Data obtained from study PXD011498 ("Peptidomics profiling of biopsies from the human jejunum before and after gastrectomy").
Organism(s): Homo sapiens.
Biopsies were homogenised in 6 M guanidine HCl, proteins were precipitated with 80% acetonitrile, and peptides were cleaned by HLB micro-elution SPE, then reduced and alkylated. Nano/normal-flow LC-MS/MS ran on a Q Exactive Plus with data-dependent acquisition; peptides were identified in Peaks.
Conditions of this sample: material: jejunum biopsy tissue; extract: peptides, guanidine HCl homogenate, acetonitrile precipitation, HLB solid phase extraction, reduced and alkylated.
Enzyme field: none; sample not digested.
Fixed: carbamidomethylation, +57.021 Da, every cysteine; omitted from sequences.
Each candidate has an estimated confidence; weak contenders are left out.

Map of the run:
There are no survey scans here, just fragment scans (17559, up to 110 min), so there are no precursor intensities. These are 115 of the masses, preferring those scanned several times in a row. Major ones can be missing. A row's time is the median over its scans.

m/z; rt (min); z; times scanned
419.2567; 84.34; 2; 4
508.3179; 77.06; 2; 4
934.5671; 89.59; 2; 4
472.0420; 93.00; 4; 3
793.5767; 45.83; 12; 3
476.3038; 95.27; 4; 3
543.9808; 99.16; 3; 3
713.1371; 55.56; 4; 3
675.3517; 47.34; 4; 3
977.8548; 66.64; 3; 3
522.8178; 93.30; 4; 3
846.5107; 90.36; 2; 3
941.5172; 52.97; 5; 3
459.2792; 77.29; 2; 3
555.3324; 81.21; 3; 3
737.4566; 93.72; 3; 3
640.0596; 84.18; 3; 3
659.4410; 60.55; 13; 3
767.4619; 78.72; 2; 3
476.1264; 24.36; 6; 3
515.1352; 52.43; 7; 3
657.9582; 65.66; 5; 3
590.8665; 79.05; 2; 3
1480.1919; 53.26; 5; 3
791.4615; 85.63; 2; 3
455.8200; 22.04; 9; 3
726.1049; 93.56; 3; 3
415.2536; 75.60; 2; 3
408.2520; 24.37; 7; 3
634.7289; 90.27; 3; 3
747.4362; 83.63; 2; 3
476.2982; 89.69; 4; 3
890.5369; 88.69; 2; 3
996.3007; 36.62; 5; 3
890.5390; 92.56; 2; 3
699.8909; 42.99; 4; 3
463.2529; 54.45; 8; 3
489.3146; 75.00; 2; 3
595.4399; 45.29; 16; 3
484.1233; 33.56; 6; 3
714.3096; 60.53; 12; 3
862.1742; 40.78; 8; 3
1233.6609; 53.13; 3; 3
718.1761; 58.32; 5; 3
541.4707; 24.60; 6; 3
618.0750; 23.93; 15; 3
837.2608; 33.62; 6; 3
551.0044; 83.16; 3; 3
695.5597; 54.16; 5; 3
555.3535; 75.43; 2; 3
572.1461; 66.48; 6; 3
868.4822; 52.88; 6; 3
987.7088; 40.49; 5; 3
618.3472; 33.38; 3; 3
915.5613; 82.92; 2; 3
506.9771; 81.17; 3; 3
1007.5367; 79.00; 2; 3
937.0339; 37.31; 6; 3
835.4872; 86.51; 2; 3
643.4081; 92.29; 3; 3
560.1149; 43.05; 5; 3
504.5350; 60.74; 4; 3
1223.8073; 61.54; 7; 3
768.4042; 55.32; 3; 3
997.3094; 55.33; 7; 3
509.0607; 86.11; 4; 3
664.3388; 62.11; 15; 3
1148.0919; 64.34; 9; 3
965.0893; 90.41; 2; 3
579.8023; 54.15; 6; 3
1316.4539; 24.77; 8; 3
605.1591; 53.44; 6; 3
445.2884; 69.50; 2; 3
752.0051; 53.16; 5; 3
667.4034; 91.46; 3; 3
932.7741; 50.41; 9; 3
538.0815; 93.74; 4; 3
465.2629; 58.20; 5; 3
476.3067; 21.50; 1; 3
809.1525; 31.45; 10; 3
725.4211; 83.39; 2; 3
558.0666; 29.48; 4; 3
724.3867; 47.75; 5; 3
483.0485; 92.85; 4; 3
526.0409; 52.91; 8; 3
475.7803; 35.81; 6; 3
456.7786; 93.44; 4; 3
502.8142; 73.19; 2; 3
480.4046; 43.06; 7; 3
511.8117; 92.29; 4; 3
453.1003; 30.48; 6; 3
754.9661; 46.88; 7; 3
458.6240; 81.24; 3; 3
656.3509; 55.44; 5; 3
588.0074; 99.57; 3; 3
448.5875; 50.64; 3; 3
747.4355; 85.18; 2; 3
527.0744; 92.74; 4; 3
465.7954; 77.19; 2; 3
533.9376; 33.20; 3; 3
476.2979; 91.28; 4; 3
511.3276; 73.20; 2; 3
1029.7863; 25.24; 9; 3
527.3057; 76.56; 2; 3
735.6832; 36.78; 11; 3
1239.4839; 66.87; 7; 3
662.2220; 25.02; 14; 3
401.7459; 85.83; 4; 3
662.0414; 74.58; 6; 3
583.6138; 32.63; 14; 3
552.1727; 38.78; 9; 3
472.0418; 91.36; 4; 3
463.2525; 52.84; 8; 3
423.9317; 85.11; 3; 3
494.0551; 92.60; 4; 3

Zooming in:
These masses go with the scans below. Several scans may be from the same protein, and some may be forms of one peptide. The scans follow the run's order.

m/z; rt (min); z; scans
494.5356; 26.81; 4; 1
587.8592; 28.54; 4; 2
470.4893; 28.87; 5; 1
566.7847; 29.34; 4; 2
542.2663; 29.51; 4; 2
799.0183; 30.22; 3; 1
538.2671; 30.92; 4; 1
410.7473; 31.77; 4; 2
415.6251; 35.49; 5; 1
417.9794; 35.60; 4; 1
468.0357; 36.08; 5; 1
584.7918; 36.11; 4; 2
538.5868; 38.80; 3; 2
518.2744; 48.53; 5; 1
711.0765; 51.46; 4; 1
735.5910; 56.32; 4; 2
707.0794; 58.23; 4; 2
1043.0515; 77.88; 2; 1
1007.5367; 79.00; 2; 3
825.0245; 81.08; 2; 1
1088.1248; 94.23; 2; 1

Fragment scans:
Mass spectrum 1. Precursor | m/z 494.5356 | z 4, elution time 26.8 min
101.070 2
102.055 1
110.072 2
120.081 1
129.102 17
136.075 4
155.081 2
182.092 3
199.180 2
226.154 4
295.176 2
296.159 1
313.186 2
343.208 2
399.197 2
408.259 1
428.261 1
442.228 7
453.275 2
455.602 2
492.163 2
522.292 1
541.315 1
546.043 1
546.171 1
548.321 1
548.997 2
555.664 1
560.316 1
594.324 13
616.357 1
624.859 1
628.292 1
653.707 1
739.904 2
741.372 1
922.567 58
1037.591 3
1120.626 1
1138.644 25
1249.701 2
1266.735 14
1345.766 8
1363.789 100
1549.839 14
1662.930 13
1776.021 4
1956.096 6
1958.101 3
Assigned peaks: y8+ = 922.57, y9+ = 1037.59, y10+ = 1138.64, y11+ = 1266.74, y12+ = 1363.79, y13++ = 739.90, y14+ = 1549.84, y15+ = 1662.93, y16+ = 1776.02, y17+++ = 616.36, b3+ = 313.19, y8-NH3++ = 453.28, y10-H2O+ = 1120.63, y11-NH3+ = 1249.70, y11-H2O++ = 624.86, y12-H2O+ = 1345.77, b2-H2O+ = 182.09, b3-H2O+ = 295.18, b3-NH3+ = 296.16, b4-H2O+ = 408.26, b6-H2O+ = 594.32, a1+ = 101.07, internal PK = 226.15, internal DPKT = 442.23, H immonium = 110.07
Top candidate: QAIIADPKTDHRLGKVGR
Reliability: 99%
From: RNA transcription, translation and transport factor protein (RTRAF, Q9Y224)

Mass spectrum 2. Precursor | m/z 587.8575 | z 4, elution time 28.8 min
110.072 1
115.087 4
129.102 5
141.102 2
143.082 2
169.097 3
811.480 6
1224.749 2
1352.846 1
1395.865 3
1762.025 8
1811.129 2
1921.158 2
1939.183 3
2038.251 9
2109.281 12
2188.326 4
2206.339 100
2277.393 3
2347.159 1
Assigned peaks: y7+ = 811.48, y11+ = 1224.75, y12+ = 1352.85, y16+ = 1811.13, y17+ = 1939.18, y18+ = 2038.25, y19+ = 2109.28, y20+ = 2206.34, y21+ = 2277.39, b2+ = 143.08, y17-H2O+ = 1921.16, y20-H2O+ = 2188.33, a2+ = 115.09, internal AP-CO = 141.10, internal AP = 169.10
Top candidate: AAPAVQTKTKKTLAKPNIRNVV
Reliability: 90%
From: Trifunctional enzyme subunit beta, mitochondrial (HADHB, P55084)

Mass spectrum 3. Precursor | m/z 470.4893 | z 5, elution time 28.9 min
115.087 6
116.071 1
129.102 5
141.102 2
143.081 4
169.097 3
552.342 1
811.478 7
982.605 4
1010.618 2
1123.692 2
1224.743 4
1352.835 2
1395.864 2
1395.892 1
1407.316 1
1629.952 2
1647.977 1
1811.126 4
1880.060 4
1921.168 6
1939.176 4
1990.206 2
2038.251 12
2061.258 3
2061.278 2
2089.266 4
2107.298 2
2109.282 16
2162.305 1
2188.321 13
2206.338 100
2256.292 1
The same neutral mass as scan 2, at another charge and at about the same time. Recurring here: that scan's y7+, y11+, y12+, y16+, y17+, y18+, y19+ and y20+.
Assigned peaks: y7+ = 811.48, y9+ = 1010.62, y10+ = 1123.69, y11+ = 1224.74, y12+ = 1352.84, y16+ = 1811.13, y17+ = 1939.18, y18+ = 2038.25, y19+ = 2109.28, y20+ = 2206.34, b2+ = 143.08, y17-H2O+ = 1921.17, y20-H2O+ = 2188.32, a2+ = 115.09, internal AP-CO = 141.10, internal AP = 169.10
Top candidate: AAPAVQTKTKKTLAKPNIRNVV
Reliability: 90%
From: Trifunctional enzyme subunit beta, mitochondrial (HADHB, P55084)

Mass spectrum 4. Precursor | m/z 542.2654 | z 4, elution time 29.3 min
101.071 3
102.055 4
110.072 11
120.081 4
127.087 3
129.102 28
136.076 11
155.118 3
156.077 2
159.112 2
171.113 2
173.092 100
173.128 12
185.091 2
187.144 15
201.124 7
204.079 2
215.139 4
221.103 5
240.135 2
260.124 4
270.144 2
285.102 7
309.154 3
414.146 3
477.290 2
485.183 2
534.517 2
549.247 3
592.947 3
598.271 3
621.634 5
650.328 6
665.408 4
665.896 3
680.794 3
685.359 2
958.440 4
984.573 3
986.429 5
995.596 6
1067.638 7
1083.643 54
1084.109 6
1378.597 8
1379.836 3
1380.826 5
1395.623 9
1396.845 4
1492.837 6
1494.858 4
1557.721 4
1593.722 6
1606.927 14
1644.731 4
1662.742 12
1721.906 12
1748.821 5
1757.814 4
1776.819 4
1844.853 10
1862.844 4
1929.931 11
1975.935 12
Assigned peaks: y2+ = 173.09, y3+ = 260.12, b2+ = 285.10, b3+ = 414.15, b4+ = 485.18, b5+ = 598.27, b8+ = 986.43, b11+ = 1378.60, b13+ = 1593.72, b2-CH4SO+ = 221.10, b11-H2O++ = 680.79, b15-NH3+ = 1776.82, b17-H2O+ = 1975.94, Q immonium = 101.07, E immonium = 102.06, H immonium = 110.07, Y immonium = 136.08
Top candidate: M[+15.9949]HEALHNHYTQKSLSLSPG
Reliability: 95%
From: Immunoglobulin gamma-1 heavy chain (P0DOX5)

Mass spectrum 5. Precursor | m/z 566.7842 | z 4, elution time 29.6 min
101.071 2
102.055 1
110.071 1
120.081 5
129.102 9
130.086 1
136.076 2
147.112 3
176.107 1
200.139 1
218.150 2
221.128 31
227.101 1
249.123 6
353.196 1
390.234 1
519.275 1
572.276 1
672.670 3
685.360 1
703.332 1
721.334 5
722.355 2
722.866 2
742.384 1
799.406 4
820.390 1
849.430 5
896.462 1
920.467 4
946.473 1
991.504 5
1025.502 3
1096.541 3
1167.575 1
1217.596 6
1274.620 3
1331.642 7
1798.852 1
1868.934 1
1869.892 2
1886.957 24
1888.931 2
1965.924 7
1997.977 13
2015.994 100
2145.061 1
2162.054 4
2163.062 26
Assigned peaks: y1+ = 147.11, y2+ = 218.15, y4+ = 390.23, y5+ = 519.28, y7+ = 721.33, y8+ = 849.43, y9+ = 920.47, y10+ = 991.50, y12+ = 1217.60, y13+ = 1274.62, y14+ = 1331.64, y15++ = 722.87, y19+ = 1886.96, y20+ = 2015.99, y20+++ = 672.67, y21+ = 2163.06, b2+ = 249.12, b7+ = 820.39, y1-H2O+ = 129.10, y1-NH3+ = 130.09, y2-H2O+ = 200.14, y19-H2O+ = 1868.93, y20-H2O+ = 1997.98, y21-H2O+ = 2145.06, a2+ = 221.13, internal PE = 227.10, Q immonium = 101.07, E immonium = 102.06, F immonium = 120.08
Top candidate: TFESRAQLGGPEAAKSDETAAK
Reliability: 99%
From: Heat shock protein beta-1 (HSPB1, P04792)

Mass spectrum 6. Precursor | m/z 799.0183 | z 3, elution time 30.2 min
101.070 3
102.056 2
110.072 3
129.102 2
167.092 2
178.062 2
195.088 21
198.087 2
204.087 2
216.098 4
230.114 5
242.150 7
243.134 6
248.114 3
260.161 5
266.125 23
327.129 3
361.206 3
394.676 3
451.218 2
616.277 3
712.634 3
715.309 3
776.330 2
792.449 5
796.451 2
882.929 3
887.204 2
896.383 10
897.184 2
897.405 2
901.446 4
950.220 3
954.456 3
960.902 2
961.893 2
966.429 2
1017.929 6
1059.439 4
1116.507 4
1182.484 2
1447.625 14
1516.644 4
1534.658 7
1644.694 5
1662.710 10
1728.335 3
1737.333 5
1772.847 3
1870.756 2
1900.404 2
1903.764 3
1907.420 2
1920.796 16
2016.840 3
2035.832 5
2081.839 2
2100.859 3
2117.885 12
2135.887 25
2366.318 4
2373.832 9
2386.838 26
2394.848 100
Assigned peaks: y2+ = 260.16, y3+ = 361.21, b2+ = 195.09, b3+ = 266.13, b9++ = 394.68, b10++ = 451.22, b14++ = 616.28, b16+ = 1447.63, b17+ = 1534.66, b18+ = 1662.71, b19++ = 896.38, b20+ = 1920.80, b20++ = 960.90, b21++ = 1017.93, b22+ = 2135.89, y2-H2O+ = 242.15, y2-NH3+ = 243.13, b3-H2O+ = 248.11, b16-H2O++ = 715.31, b17-H2O+ = 1516.64, b18-H2O+ = 1644.69, b20-NH3+ = 1903.76, b21-H2O+ = 2016.84, b22-H2O+ = 2117.89, a2+ = 167.09, internal SQ-H2O = 198.09, internal SQ = 216.10, internal TQ = 230.11, Q immonium = 101.07, E immonium = 102.06, H immonium = 110.07
Top candidate: GHAPGSSGHLSGADSESQEENTQL
Reliability: 99%
From: 1-phosphatidylinositol 4,5-bisphosphate phosphodiesterase beta-3 (PLCB3, Q01970)

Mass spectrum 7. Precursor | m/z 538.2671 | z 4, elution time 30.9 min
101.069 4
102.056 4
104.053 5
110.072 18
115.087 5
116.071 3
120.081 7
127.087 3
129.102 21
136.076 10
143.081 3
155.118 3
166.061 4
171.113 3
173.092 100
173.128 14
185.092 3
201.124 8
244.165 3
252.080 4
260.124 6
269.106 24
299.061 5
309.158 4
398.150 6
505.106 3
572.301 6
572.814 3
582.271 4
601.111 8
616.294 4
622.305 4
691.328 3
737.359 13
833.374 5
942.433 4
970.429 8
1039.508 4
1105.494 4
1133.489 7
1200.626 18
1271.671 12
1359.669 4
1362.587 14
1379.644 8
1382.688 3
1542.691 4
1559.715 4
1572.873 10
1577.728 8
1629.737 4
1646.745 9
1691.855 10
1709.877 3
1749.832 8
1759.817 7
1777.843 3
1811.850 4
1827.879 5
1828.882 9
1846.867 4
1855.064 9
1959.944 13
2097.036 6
Relative to scan 4, this peptide measures about 15.99 Da lighter. Recurring here: scan 4's y2+ and y3+. Shifted by that mass: that scan's b2+ to 269.11, b3+ to 398.15, b5+ to 582.27, b8+ to 970.43, b13+ to 1577.73.
Assigned peaks: y2+ = 173.09, y3+ = 260.12, b2+ = 269.11, b3+ = 398.15, b5+ = 582.27, b7+ = 833.37, b8+ = 970.43, b9+ = 1133.49, b13+ = 1577.73, b15+ = 1777.84, b13-H2O+ = 1559.72, b15-H2O+ = 1759.82, b17-H2O+ = 1959.94, a8+ = 942.43, a9+ = 1105.49, internal SL-CO = 173.13, internal SP = 185.09, internal SL = 201.12, Q immonium = 101.07, E immonium = 102.06, M immonium = 104.05, H immonium = 110.07, Y immonium = 136.08
Top candidate: MHEALHNHYTQKSLSLSPG
Reliability: 99%
From: Immunoglobulin gamma-1 heavy chain (P0DOX5)

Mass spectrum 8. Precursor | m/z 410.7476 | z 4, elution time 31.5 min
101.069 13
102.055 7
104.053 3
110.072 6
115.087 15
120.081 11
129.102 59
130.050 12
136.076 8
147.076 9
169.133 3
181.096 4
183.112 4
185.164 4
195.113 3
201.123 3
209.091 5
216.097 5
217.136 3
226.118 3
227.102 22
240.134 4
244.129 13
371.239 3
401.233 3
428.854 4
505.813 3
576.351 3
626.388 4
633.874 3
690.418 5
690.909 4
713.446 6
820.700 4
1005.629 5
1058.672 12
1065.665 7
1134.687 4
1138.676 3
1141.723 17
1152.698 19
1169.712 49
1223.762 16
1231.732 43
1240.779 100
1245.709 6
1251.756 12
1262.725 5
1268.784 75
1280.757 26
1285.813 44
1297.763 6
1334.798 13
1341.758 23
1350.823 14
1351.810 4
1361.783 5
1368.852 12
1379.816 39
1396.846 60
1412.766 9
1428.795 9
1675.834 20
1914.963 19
Assigned peaks: y1+ = 147.08, y2+ = 244.13, b3+ = 401.23, b6+ = 713.45, b10+ = 1169.71, b11+ = 1268.78, b12+ = 1396.85, y1-NH3+ = 130.05, y2-H2O+ = 226.12, y2-NH3+ = 227.10, b10-NH3+ = 1152.70, b10-H2O++ = 576.35, b11-NH3+ = 1251.76, b11-NH3++ = 626.39, b12-NH3+ = 1379.82, b12-NH3++ = 690.42, a2+ = 217.14, a10+ = 1141.72, a12+ = 1368.85, Q immonium = 101.07, M immonium = 104.05
Top candidate: LMRLAKLKSQVQPQ
Reliability: 90%
From: Lambda-crystallin homolog (CRYL1, Q9Y2S2)

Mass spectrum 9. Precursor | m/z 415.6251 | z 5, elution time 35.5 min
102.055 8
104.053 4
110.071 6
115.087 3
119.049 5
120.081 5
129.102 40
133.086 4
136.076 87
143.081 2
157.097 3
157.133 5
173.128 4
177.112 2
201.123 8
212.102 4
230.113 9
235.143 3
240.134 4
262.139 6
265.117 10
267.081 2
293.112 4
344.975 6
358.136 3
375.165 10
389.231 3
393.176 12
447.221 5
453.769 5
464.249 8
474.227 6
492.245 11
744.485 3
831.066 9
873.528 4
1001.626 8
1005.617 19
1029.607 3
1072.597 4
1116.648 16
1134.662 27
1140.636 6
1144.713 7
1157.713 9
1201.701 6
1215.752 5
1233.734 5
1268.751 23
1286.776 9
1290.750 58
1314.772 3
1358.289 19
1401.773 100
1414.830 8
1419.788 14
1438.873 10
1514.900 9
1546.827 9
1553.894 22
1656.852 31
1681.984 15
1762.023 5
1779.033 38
Assigned peaks: y2+ = 262.14, y8+ = 1005.62, y9+ = 1134.66, y10+ = 1233.73, y11+ = 1290.75, y12+ = 1419.79, b2+ = 230.11, b3+ = 393.18, b4+ = 492.25, y9-H2O+ = 1116.65, y12-H2O+ = 1401.77, b2-H2O+ = 212.10, b3-H2O+ = 375.17, a4+ = 464.25, internal GV-CO = 129.10, internal GV = 157.10, internal TY = 265.12, internal YE = 293.11, E immonium = 102.06, F immonium = 120.08, Y immonium = 136.08
Top candidate: QTYVYEGVEAKRIFKKD
Reliability: 99%
From: Fatty acid-binding protein, intestinal (FABP2, P12104)

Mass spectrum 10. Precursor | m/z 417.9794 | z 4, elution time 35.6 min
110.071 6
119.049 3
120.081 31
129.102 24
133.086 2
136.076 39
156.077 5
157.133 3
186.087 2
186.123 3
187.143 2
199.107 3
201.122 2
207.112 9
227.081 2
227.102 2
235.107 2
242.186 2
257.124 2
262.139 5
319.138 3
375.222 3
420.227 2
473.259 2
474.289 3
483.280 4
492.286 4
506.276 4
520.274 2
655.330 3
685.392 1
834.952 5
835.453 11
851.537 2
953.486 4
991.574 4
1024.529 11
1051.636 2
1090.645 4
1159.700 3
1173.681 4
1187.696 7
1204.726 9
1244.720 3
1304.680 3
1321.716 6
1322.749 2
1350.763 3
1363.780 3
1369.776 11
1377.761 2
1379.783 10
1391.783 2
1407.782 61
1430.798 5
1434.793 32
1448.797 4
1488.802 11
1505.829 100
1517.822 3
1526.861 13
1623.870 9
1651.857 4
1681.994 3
Assigned peaks: y2+ = 262.14, y12+ = 1377.76, y13+ = 1434.79, y14+ = 1505.83, b2+ = 235.11, b11+ = 1173.68, b12+ = 1244.72, b13+ = 1407.78, y14-NH3+ = 1488.80, b14-H2O+ = 1517.82, a2+ = 207.11, parent++ = 834.95, Y immonium = 136.08, parent++ isotope = 835.45
Top candidate: YAGEGLRTLVLAYKD
Reliability: 65%
Close rivals: other, 35%
From: Phospholipid-transporting ATPase ID (ATP8B2, P98198), if the peptide is right

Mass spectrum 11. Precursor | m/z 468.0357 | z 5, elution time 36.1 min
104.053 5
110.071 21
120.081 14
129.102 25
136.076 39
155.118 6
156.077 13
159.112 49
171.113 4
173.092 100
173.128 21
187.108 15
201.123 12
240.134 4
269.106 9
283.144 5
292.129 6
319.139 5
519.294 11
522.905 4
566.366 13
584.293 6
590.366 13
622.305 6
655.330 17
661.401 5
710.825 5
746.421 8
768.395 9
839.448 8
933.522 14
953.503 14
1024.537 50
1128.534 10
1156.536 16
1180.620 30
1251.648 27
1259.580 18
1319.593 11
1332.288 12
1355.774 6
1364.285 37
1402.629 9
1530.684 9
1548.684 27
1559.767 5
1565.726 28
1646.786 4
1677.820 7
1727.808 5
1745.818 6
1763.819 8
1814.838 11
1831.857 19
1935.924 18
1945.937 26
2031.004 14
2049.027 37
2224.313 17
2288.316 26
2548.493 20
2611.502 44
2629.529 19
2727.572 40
Relative to scan 7, the neutral mass is about 186.10 Da heavier. The peaks in common include that scan's y2+. Moved by the same mass: scan 7's b8+ to 1156.54 (b10+ here), b9+ to 1319.59 (b11+ here), b13+ to 1763.82 (b15+ here).
Assigned peaks: y2+ = 173.09, y11+ = 1180.62, b2+ = 187.11, b10+ = 1156.54, b11+ = 1319.59, b12++ = 710.83, b15+ = 1763.82, b6-H2O++ = 319.14, b12-H2O+ = 1402.63, b13-H2O+ = 1530.68, b15-H2O+ = 1745.82, b17-H2O+ = 1945.94, a2+ = 159.11, a10+ = 1128.53, M immonium = 104.05, H immonium = 110.07, Y immonium = 136.08
Top candidate: SVMHEALHNHYTQKSLSLSPG
Reliability: 90%
From: Immunoglobulin gamma-1 heavy chain (P0DOX5)

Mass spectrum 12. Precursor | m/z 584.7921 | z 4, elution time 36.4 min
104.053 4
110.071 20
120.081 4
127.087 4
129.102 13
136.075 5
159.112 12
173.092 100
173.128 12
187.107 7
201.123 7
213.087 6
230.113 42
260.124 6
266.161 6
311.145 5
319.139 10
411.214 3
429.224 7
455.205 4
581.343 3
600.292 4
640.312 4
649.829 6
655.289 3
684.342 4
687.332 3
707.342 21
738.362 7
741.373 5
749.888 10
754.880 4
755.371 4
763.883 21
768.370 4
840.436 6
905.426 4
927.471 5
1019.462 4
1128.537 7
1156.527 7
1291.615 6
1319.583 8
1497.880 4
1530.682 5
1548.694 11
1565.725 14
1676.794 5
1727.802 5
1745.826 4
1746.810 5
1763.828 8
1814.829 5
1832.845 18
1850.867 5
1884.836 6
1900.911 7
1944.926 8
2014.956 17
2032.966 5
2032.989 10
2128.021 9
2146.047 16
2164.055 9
Same neutral mass as scan 11, in a different charge state and at about the same time. Recurring here: that scan's b2+, b10+, b11+, b15+ and y2+.
Assigned peaks: y2+ = 173.09, y3+ = 260.12, b2+ = 187.11, b4+ = 455.21, b6+ = 655.29, b7+ = 768.37, b8+ = 905.43, b9+ = 1019.46, b10+ = 1156.53, b11+ = 1319.58, b13+ = 1548.69, b14+ = 1676.79, b15+ = 1763.83, b19+ = 2164.06, b6-H2O++ = 319.14, b13-H2O+ = 1530.68, b15-H2O+ = 1745.83, b15-NH3+ = 1746.81, b19-H2O+ = 2146.05, a2+ = 159.11, a10+ = 1128.54, internal SL-CO = 173.13, internal SL = 201.12, internal TQ = 230.11, M immonium = 104.05, H immonium = 110.07, Y immonium = 136.08
Top candidate: SVMHEALHNHYTQKSLSLSPG
Reliability: 99%
From: Immunoglobulin gamma-1 heavy chain (P0DOX5)

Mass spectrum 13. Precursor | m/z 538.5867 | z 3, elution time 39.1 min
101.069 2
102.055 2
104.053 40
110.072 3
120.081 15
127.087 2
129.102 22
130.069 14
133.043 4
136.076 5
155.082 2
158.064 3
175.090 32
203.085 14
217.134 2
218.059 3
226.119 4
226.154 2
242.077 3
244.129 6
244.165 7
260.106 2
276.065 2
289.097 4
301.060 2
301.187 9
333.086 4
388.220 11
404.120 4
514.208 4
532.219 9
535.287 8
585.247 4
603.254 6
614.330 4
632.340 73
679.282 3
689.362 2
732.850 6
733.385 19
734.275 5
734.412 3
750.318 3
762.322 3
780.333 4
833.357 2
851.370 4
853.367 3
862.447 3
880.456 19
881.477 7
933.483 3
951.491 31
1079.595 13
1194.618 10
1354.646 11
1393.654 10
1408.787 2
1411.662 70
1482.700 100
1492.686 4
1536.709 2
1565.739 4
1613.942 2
Assigned peaks: y2+ = 244.17, y3+ = 301.19, y4+ = 388.22, y5+ = 535.29, y6+ = 632.34, y7+ = 733.39, y8+ = 880.46, y9+ = 951.49, y10+ = 1079.60, y11+ = 1194.62, y12+ = 1354.65, y13+ = 1411.66, y14+ = 1482.70, b2+ = 203.09, b3+ = 260.11, y1-H2O+ = 129.10, y2-H2O+ = 226.15, y6-H2O+ = 614.33, y8-H2O+ = 862.45, y9-H2O+ = 933.48, y13-H2O+ = 1393.65, y14-H2O++ = 732.85, a2+ = 175.09, internal GP-CO = 127.09, internal GP = 155.08, internal GC = 218.06, internal DK = 244.13, internal CD = 276.07, internal AGC = 289.10, internal GCD = 333.09, M immonium = 104.05, F immonium = 120.08, C(cam) immonium = 133.04
Top candidate: MAGCDKAFTPFSGPK
Reliability: 99%
From: Xaa-Pro dipeptidase (PEPD, P12955)

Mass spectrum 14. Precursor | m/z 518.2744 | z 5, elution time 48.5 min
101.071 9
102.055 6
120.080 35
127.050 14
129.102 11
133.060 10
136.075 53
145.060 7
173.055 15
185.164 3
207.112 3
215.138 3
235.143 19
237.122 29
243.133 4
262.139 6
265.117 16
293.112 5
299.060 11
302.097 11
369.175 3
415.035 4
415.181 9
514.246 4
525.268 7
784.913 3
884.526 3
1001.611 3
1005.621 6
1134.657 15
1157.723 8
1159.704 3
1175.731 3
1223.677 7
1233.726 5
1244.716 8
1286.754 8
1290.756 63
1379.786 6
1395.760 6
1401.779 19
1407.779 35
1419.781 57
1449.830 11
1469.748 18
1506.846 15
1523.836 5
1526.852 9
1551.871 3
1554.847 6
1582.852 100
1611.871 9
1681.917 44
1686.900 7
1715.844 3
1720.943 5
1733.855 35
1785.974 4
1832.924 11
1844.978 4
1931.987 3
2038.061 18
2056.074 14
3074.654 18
Relative to scan 9, the neutral mass is about 513.25 Da heavier. Shared peaks include scan 9's y2+, y8+, y9+, y10+, y11+ and y12+.
Assigned peaks: y2+ = 262.14, y8+ = 1005.62, y9+ = 1134.66, y10+ = 1233.73, y11+ = 1290.76, y12+ = 1419.78, y13+ = 1582.85, y14+ = 1681.92, y15+ = 1844.98, b2+ = 173.06, b3+ = 302.10, b4+ = 415.18, b5+ = 514.25, y12-H2O+ = 1401.78, y17-H2O+ = 2056.07, a2+ = 145.06, internal EL-CO = 215.14, internal TY-CO = 237.12, internal EL = 243.13, internal TY = 265.12, internal YE = 293.11, Q immonium = 101.07, E immonium = 102.06, F immonium = 120.08, Y immonium = 136.08
Top candidate: GDELVQTYVYEGVEAKRIFKKD
Reliability: 99%
From: Fatty acid-binding protein, intestinal (FABP2, P12104)

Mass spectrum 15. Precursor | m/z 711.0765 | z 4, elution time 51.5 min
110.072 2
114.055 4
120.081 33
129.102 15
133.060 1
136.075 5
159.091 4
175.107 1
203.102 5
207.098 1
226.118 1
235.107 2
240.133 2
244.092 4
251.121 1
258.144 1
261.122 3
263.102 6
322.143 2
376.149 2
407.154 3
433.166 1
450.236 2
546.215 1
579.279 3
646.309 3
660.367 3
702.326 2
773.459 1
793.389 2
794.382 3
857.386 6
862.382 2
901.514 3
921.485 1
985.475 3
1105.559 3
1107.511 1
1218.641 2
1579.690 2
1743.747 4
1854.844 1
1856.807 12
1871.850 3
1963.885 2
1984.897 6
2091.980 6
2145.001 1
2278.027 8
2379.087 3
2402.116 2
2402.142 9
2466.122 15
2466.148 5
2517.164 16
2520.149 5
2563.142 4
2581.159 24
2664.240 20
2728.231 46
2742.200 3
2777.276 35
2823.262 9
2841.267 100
Assigned peaks: y2+ = 175.11, y3+ = 322.14, y4+ = 450.24, y5+ = 579.28, y7+ = 857.39, y8+ = 985.48, y16+ = 1963.89, y17+ = 2091.98, y19+ = 2379.09, y20+ = 2466.15, y21+ = 2581.16, y22+ = 2728.23, b1+ = 114.06, b2+ = 261.12, b3+ = 376.15, b15+ = 1856.81, b16+ = 1984.90, b20+ = 2520.15, y3-CH4SO+ = 258.14, y7-CH4SO+ = 793.39, y8-CH4SO+ = 921.49, y20-CH4SO+ = 2402.14, y21-CH4SO+ = 2517.16, y21-H2O+ = 2563.14, y22-CH4SO+ = 2664.24, b5-H2O+ = 546.22, b14-H2O++ = 862.38, parent+ = 2841.27, internal ENY = 407.15, F immonium = 120.08, Y immonium = 136.08, W immonium = 159.09
Top candidate: [+42.0106]-AFDSTWKVDRSENYDKFMEKM[+15.9949]GV
Reliability: 99%
From: Fatty acid-binding protein, intestinal (FABP2, P12104)

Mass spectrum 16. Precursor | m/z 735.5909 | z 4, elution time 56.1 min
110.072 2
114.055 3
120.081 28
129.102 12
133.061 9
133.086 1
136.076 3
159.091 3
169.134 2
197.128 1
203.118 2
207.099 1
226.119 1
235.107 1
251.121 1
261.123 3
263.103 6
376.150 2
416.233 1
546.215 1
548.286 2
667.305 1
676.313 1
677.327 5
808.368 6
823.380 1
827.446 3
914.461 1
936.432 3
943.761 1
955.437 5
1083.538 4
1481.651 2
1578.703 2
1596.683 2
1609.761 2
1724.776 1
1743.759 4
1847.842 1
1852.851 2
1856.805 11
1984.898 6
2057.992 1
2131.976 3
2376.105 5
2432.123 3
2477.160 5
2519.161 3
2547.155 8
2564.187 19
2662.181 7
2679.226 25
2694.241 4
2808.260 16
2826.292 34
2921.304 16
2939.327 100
Compared with scan 15, the neutral mass is about 98.06 Da heavier. The peaks in common include scan 15's b1+, b2+, b3+, b15+ and b16+. Moved by the same mass: that scan's y4+ to 548.29 (y5+ here), y5+ to 677.33 (y6+ here), y7+ to 955.44 (y8+ here), y8+ to 1083.54 (y9+ here), y19+ to 2477.16 (y20+ here).
Assigned peaks: y1+ = 133.06, y5+ = 548.29, y6+ = 677.33, y7+ = 808.37, y8+ = 955.44, y9+ = 1083.54, y15+ = 1847.84, y19+ = 2376.11, y20+ = 2477.16, y21+ = 2564.19, y22+ = 2679.23, y23+ = 2826.29, b1+ = 114.06, b2+ = 261.12, b3+ = 376.15, b13+ = 1578.70, b15+ = 1856.81, b16+ = 1984.90, b17+ = 2131.98, b23+++ = 936.43, y21-NH3+ = 2547.16, y22-NH3+ = 2662.18, y23-H2O+ = 2808.26, b5-H2O+ = 546.22, parent+ = 2939.33, internal FD-CO = 235.11, internal FD = 263.10, internal KMGV = 416.23, F immonium = 120.08, Y immonium = 136.08, W immonium = 159.09
Top candidate: [+42.0106]-AFDSTWKVDRSENYDKFMEKMGVN
Reliability: 99%
From: Fatty acid-binding protein, intestinal (FABP2, P12104)

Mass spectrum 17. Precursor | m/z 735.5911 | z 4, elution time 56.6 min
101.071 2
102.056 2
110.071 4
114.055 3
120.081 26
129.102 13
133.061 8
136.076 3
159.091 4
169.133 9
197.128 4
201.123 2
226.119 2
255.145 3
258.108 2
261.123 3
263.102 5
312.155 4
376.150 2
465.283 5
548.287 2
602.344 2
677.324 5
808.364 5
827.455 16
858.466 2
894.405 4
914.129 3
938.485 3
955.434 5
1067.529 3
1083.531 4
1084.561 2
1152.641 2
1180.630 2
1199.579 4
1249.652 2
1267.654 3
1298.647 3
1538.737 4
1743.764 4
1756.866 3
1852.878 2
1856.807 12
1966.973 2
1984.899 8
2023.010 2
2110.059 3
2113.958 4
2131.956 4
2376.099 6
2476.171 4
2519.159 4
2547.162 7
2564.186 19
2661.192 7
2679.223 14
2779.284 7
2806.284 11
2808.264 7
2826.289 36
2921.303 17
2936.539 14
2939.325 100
The same precursor as scan 16. Recurring here: scan 16's y6+, y7+, y8+, y9+, y19+, y21+, y22+ and y23+.
Assigned peaks: y1+ = 133.06, y5+ = 548.29, y6+ = 677.32, y7+ = 808.36, y8+ = 955.43, y9+ = 1083.53, y19+ = 2376.10, y21+ = 2564.19, y22+ = 2679.22, y23+ = 2826.29, b1+ = 114.06, b2+ = 261.12, b3+ = 376.15, b15+ = 1856.81, b16+ = 1984.90, b17+ = 2131.96, y21-NH3+ = 2547.16, y22-H2O+ = 2661.19, y23-H2O+ = 2808.26, b17-H2O+ = 2113.96, parent+ = 2939.33, internal FD = 263.10, E immonium = 102.06, F immonium = 120.08, Y immonium = 136.08, W immonium = 159.09
Top candidate: [+42.0106]-AFDSTWKVDRSENYDKFMEKMGVN
Reliability: 90%
From: Fatty acid-binding protein, intestinal (FABP2, P12104)

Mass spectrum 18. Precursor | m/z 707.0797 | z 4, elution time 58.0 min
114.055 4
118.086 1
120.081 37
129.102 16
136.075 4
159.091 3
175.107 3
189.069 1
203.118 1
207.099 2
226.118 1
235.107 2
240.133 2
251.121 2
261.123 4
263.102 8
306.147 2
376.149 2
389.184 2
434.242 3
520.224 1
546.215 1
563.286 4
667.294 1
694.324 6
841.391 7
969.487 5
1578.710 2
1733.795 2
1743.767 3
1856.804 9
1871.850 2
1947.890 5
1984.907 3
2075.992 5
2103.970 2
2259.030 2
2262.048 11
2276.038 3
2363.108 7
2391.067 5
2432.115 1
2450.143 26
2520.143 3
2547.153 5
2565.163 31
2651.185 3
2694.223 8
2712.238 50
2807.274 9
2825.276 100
Relative to scan 15, this peptide measures about 15.99 Da lighter. Shared peaks include scan 15's b1+, b2+, b3+, b15+, b16+, b20+ and y2+. Moved by the same mass: that scan's y3+ to 306.15, y4+ to 434.24, y5+ to 563.29, y7+ to 841.39, y8+ to 969.49.
Assigned peaks: y1+ = 118.09, y2+ = 175.11, y3+ = 306.15, y4+ = 434.24, y5+ = 563.29, y6+ = 694.32, y7+ = 841.39, y8+ = 969.49, y14+ = 1733.80, y16+ = 1947.89, y17+ = 2075.99, y18+ = 2262.05, y19+ = 2363.11, y20+ = 2450.14, y21+ = 2565.16, y22+ = 2712.24, b1+ = 114.06, b2+ = 261.12, b3+ = 376.15, b13+ = 1578.71, b15+ = 1856.80, b16+ = 1984.91, b20+ = 2520.14, b21+ = 2651.19, y20-H2O+ = 2432.12, y21-H2O+ = 2547.15, y22-H2O+ = 2694.22, b5-H2O+ = 546.22, parent+ = 2825.28, internal MG = 189.07, internal FD-CO = 235.11, internal FD = 263.10, internal MEK = 389.18, internal MEKM = 520.22, F immonium = 120.08, Y immonium = 136.08, W immonium = 159.09
Top candidate: [+42.0106]-AFDSTWKVDRSENYDKFMEKMGV
Reliability: 99%
From: Fatty acid-binding protein, intestinal (FABP2, P12104)

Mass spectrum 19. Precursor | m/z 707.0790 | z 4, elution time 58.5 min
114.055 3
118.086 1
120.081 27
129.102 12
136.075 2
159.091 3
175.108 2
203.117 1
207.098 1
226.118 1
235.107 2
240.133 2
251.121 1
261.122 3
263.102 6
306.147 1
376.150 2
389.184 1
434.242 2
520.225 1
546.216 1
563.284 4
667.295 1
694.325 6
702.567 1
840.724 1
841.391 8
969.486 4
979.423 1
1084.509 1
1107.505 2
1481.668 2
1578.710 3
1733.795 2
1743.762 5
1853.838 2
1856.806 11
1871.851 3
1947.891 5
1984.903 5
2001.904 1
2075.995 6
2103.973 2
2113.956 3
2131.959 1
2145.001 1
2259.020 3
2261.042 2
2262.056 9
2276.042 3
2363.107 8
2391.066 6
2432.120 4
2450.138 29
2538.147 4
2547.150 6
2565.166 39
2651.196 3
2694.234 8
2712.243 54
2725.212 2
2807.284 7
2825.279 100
The same precursor as scan 18. Shared peaks include scan 18's y14+, y16+, y17+, y18+, y19+, y20+, y21+ and y22+.
Assigned peaks: y1+ = 118.09, y2+ = 175.11, y3+ = 306.15, y4+ = 434.24, y5+ = 563.28, y6+ = 694.33, y7+ = 841.39, y8+ = 969.49, y9+ = 1084.51, y14+ = 1733.80, y16+ = 1947.89, y17+ = 2076.00, y18+ = 2262.06, y19+ = 2363.11, y20+ = 2450.14, y21+ = 2565.17, y22+ = 2712.24, b1+ = 114.06, b2+ = 261.12, b3+ = 376.15, b13+ = 1578.71, b15+ = 1856.81, b16+ = 1984.90, b17+ = 2131.96, b20+++ = 840.72, b21+ = 2651.20, y20-H2O+ = 2432.12, y21-H2O+ = 2547.15, y22-H2O+ = 2694.23, b5-H2O+ = 546.22, b17-H2O+ = 2113.96, a17+ = 2103.97, parent-H2O++++ = 702.57, parent+ = 2825.28, internal FD-CO = 235.11, internal FD = 263.10, internal MEK = 389.18, internal MEKM = 520.23, F immonium = 120.08, Y immonium = 136.08, W immonium = 159.09
Top candidate: [+42.0106]-AFDSTWKVDRSENYDKFMEKMGV
Reliability: 99%
From: Fatty acid-binding protein, intestinal (FABP2, P12104)

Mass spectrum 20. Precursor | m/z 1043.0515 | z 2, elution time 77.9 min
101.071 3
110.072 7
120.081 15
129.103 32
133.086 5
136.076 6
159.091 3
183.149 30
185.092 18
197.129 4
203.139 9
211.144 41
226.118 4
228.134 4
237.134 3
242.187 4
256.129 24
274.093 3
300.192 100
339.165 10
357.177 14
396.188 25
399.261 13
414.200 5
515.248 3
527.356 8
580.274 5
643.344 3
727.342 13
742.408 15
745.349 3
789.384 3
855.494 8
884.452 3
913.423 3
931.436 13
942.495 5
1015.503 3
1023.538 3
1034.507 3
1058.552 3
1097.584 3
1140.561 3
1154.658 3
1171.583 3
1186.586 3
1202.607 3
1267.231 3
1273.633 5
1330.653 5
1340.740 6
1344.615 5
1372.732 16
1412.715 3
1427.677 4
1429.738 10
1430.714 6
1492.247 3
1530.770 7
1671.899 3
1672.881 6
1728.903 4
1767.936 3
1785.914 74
Assigned peaks: y2+ = 203.14, y3+ = 300.19, y4+ = 399.26, y5+ = 527.36, y11+ = 1154.66, y12+ = 1340.74, y15+ = 1671.90, y16+ = 1728.90, b2+ = 185.09, b3+ = 256.13, b4+ = 357.18, b5+ = 414.20, b8+ = 745.35, b9+ = 931.44, b13+ = 1344.62, b17+ = 1785.91, y18-NH3++ = 942.50, b4-H2O+ = 339.17, b5-H2O+ = 396.19, b7-H2O+ = 580.27, b8-H2O+ = 727.34, b9-H2O+ = 913.42, b14-H2O+ = 1427.68, b17-H2O+ = 1767.94, b17-H2O++ = 884.45, a3+ = 228.13, internal PL-CO = 183.15, internal VP = 197.13, internal PL = 211.14, internal LK = 242.19, F immonium = 120.08, W immonium = 159.09
Top candidate: [+42.0106]-AAATGPSFWLGNETLKVPLA
Reliability: 99%
From: Xaa-Pro dipeptidase (PEPD, P12955)

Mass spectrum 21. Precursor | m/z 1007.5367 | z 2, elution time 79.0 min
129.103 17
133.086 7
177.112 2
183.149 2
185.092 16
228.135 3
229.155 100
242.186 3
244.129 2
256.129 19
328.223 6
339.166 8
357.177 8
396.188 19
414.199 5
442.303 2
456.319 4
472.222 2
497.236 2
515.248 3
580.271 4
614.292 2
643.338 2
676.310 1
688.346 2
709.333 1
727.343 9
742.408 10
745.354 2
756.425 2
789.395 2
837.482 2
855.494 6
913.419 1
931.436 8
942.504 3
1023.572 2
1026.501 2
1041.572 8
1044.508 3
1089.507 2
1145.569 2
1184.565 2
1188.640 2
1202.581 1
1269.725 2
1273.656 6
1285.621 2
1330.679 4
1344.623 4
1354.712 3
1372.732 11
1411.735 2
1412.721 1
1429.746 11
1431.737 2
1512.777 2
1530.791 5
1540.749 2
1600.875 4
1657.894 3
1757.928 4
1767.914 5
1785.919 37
Relative to scan 20, the neutral mass is about 71.03 Da lighter. Recurring here: scan 20's b2+, b3+, b4+, b5+, b8+, b9+, b13+ and b17+. Moved by the same mass: scan 20's y4+ to 328.22 (y3+ here), y5+ to 456.32 (y4+ here), y12+ to 1269.73 (y11+ here), y15+ to 1600.88 (y14+ here), y16+ to 1657.89 (y15+ here).
Assigned peaks: y2+ = 229.16, y3+ = 328.22, y4+ = 456.32, y11+ = 1269.73, y14+ = 1600.88, y15+ = 1657.89, b2+ = 185.09, b3+ = 256.13, b4+ = 357.18, b5+ = 414.20, b8+ = 745.35, b9+ = 931.44, b10+ = 1044.51, b13+ = 1344.62, b17+ = 1785.92, y18-NH3++ = 942.50, b4-H2O+ = 339.17, b5-H2O+ = 396.19, b7-H2O+ = 580.27, b8-H2O+ = 727.34, b9-H2O+ = 913.42, b10-H2O+ = 1026.50, b15-H2O+ = 1540.75, b17-H2O+ = 1767.91, a3+ = 228.14, a17+ = 1757.93, internal LK = 242.19, internal AAT = 244.13, internal TLKV = 442.30, internal PSFWLG = 688.35
Top candidate: [+42.0106]-AAATGPSFWLGNETLKVPL
Reliability: 99%
From: Xaa-Pro dipeptidase (PEPD, P12955)

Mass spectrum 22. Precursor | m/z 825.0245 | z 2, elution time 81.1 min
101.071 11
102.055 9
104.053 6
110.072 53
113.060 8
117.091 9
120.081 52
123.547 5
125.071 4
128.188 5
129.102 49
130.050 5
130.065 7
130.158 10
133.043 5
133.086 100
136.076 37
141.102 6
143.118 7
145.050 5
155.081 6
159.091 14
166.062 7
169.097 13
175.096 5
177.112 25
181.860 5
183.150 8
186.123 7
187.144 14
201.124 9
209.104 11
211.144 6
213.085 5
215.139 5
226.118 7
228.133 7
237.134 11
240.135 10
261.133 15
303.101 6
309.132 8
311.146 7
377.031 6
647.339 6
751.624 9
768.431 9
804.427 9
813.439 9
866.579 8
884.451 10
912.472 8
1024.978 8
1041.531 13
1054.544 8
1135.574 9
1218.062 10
Assigned peaks: nothing assigned
Top candidate: no confident match

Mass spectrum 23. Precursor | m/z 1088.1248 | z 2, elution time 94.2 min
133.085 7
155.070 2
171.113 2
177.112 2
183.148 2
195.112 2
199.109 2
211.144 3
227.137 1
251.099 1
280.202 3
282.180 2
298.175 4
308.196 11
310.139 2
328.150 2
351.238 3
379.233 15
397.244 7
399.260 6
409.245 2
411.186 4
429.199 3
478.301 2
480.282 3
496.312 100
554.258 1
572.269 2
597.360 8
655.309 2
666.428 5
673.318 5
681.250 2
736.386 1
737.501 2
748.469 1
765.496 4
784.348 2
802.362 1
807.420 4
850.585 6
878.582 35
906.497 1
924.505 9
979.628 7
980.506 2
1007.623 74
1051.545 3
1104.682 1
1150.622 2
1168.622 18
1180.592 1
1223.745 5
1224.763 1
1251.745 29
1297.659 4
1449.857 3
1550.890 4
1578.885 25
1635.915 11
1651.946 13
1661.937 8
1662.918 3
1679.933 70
Assigned peaks: y4+ = 399.26, y5+ = 496.31, y6+ = 597.36, y9+ = 924.51, y11+ = 1168.62, y12+ = 1297.66, b2+ = 227.14, b3+ = 298.18, b4+ = 397.24, b6+ = 666.43, b7+ = 765.50, b8+ = 878.58, b9+ = 1007.62, b10+ = 1104.68, b11+ = 1251.75, b14+ = 1578.89, b15+ = 1679.93, y2-H2O+ = 171.11, y9-H2O+ = 906.50, y11-H2O+ = 1150.62, b4-H2O+ = 379.23, b7-NH3+ = 748.47, b15-H2O+ = 1661.94, b15-NH3+ = 1662.92, a7+ = 737.50, a8+ = 850.59, a9+ = 979.63, a11+ = 1223.75, a14+ = 1550.89, a15+ = 1651.95, internal PL-CO = 183.15, internal PP = 195.11, internal PT = 199.11, internal PL = 211.14, internal PLA = 282.18, internal PPL = 308.20, internal PTE-H2O = 310.14, internal PTE = 328.15, internal TPPL = 409.25, internal PTET = 429.20, internal PFPTE = 572.27, internal PFPTET = 673.32
Top candidate: [+42.0106]-ALAVLRVLEPFPTETPPLAV
Reliability: 99%
From: Peroxisomal ATPase PEX6 (PEX6, Q13608)

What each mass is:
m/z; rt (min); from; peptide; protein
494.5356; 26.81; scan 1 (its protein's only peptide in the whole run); QAIIADPKTDHRLGKVGR; RTRAF (rests on one peptide)
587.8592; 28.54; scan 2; AAPAVQTKTKKTLAKPNIRNVV; HADHB
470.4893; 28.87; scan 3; AAPAVQTKTKKTLAKPNIRNVV; HADHB
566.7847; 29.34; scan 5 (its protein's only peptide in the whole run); TFESRAQLGGPEAAKSDETAAK; HSPB1 (rests on one peptide)
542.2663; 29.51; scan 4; M[+15.9949]HEALHNHYTQKSLSLSPG; Immunoglobulin gamma-1 heavy chain (P0DOX5)
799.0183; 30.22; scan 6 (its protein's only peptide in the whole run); GHAPGSSGHLSGADSESQEENTQL; PLCB3 (rests on one peptide)
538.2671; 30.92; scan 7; MHEALHNHYTQKSLSLSPG; Immunoglobulin gamma-1 heavy chain (P0DOX5)
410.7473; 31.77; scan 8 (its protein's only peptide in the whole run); LMRLAKLKSQVQPQ; CRYL1 (rests on one peptide)
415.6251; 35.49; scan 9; QTYVYEGVEAKRIFKKD; FABP2
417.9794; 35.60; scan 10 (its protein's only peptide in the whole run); YAGEGLRTLVLAYKD (uncertain); ATP8B2, if the peptide is right (rests on one peptide)
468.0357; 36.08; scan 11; SVMHEALHNHYTQKSLSLSPG; Immunoglobulin gamma-1 heavy chain (P0DOX5)
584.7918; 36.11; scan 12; SVMHEALHNHYTQKSLSLSPG; Immunoglobulin gamma-1 heavy chain (P0DOX5)
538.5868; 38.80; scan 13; MAGCDKAFTPFSGPK; PEPD
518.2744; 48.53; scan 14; GDELVQTYVYEGVEAKRIFKKD; FABP2
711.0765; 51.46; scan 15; [+42.0106]-AFDSTWKVDRSENYDKFMEKM[+15.9949]GV; FABP2
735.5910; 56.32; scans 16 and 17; [+42.0106]-AFDSTWKVDRSENYDKFMEKMGVN; FABP2
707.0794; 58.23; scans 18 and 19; [+42.0106]-AFDSTWKVDRSENYDKFMEKMGV; FABP2
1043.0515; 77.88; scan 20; [+42.0106]-AAATGPSFWLGNETLKVPLA; PEPD
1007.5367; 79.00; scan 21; [+42.0106]-AAATGPSFWLGNETLKVPL; PEPD
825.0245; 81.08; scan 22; not assigned; -
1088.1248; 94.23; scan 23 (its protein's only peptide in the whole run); [+42.0106]-ALAVLRVLEPFPTETPPLAV; PEX6 (rests on one peptide)

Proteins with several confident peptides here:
- Scans 4, 7, 11 and 12: 2 peptides of Immunoglobulin gamma-1 heavy chain (P0DOX5). These scans cover residues 428-448 of its 449 residues.
- Scans 9, 14, 15, 16, 17, 18 and 19: 4 peptides of Fatty acid-binding protein, intestinal (FABP2, P12104). These scans cover residues 2-25 and 111-132 of its 132 residues.
- Scans 13, 20 and 21: 3 peptides of Xaa-Pro dipeptidase (PEPD, P12955). These scans cover residues 2-21 and 479-493 of its 493 residues.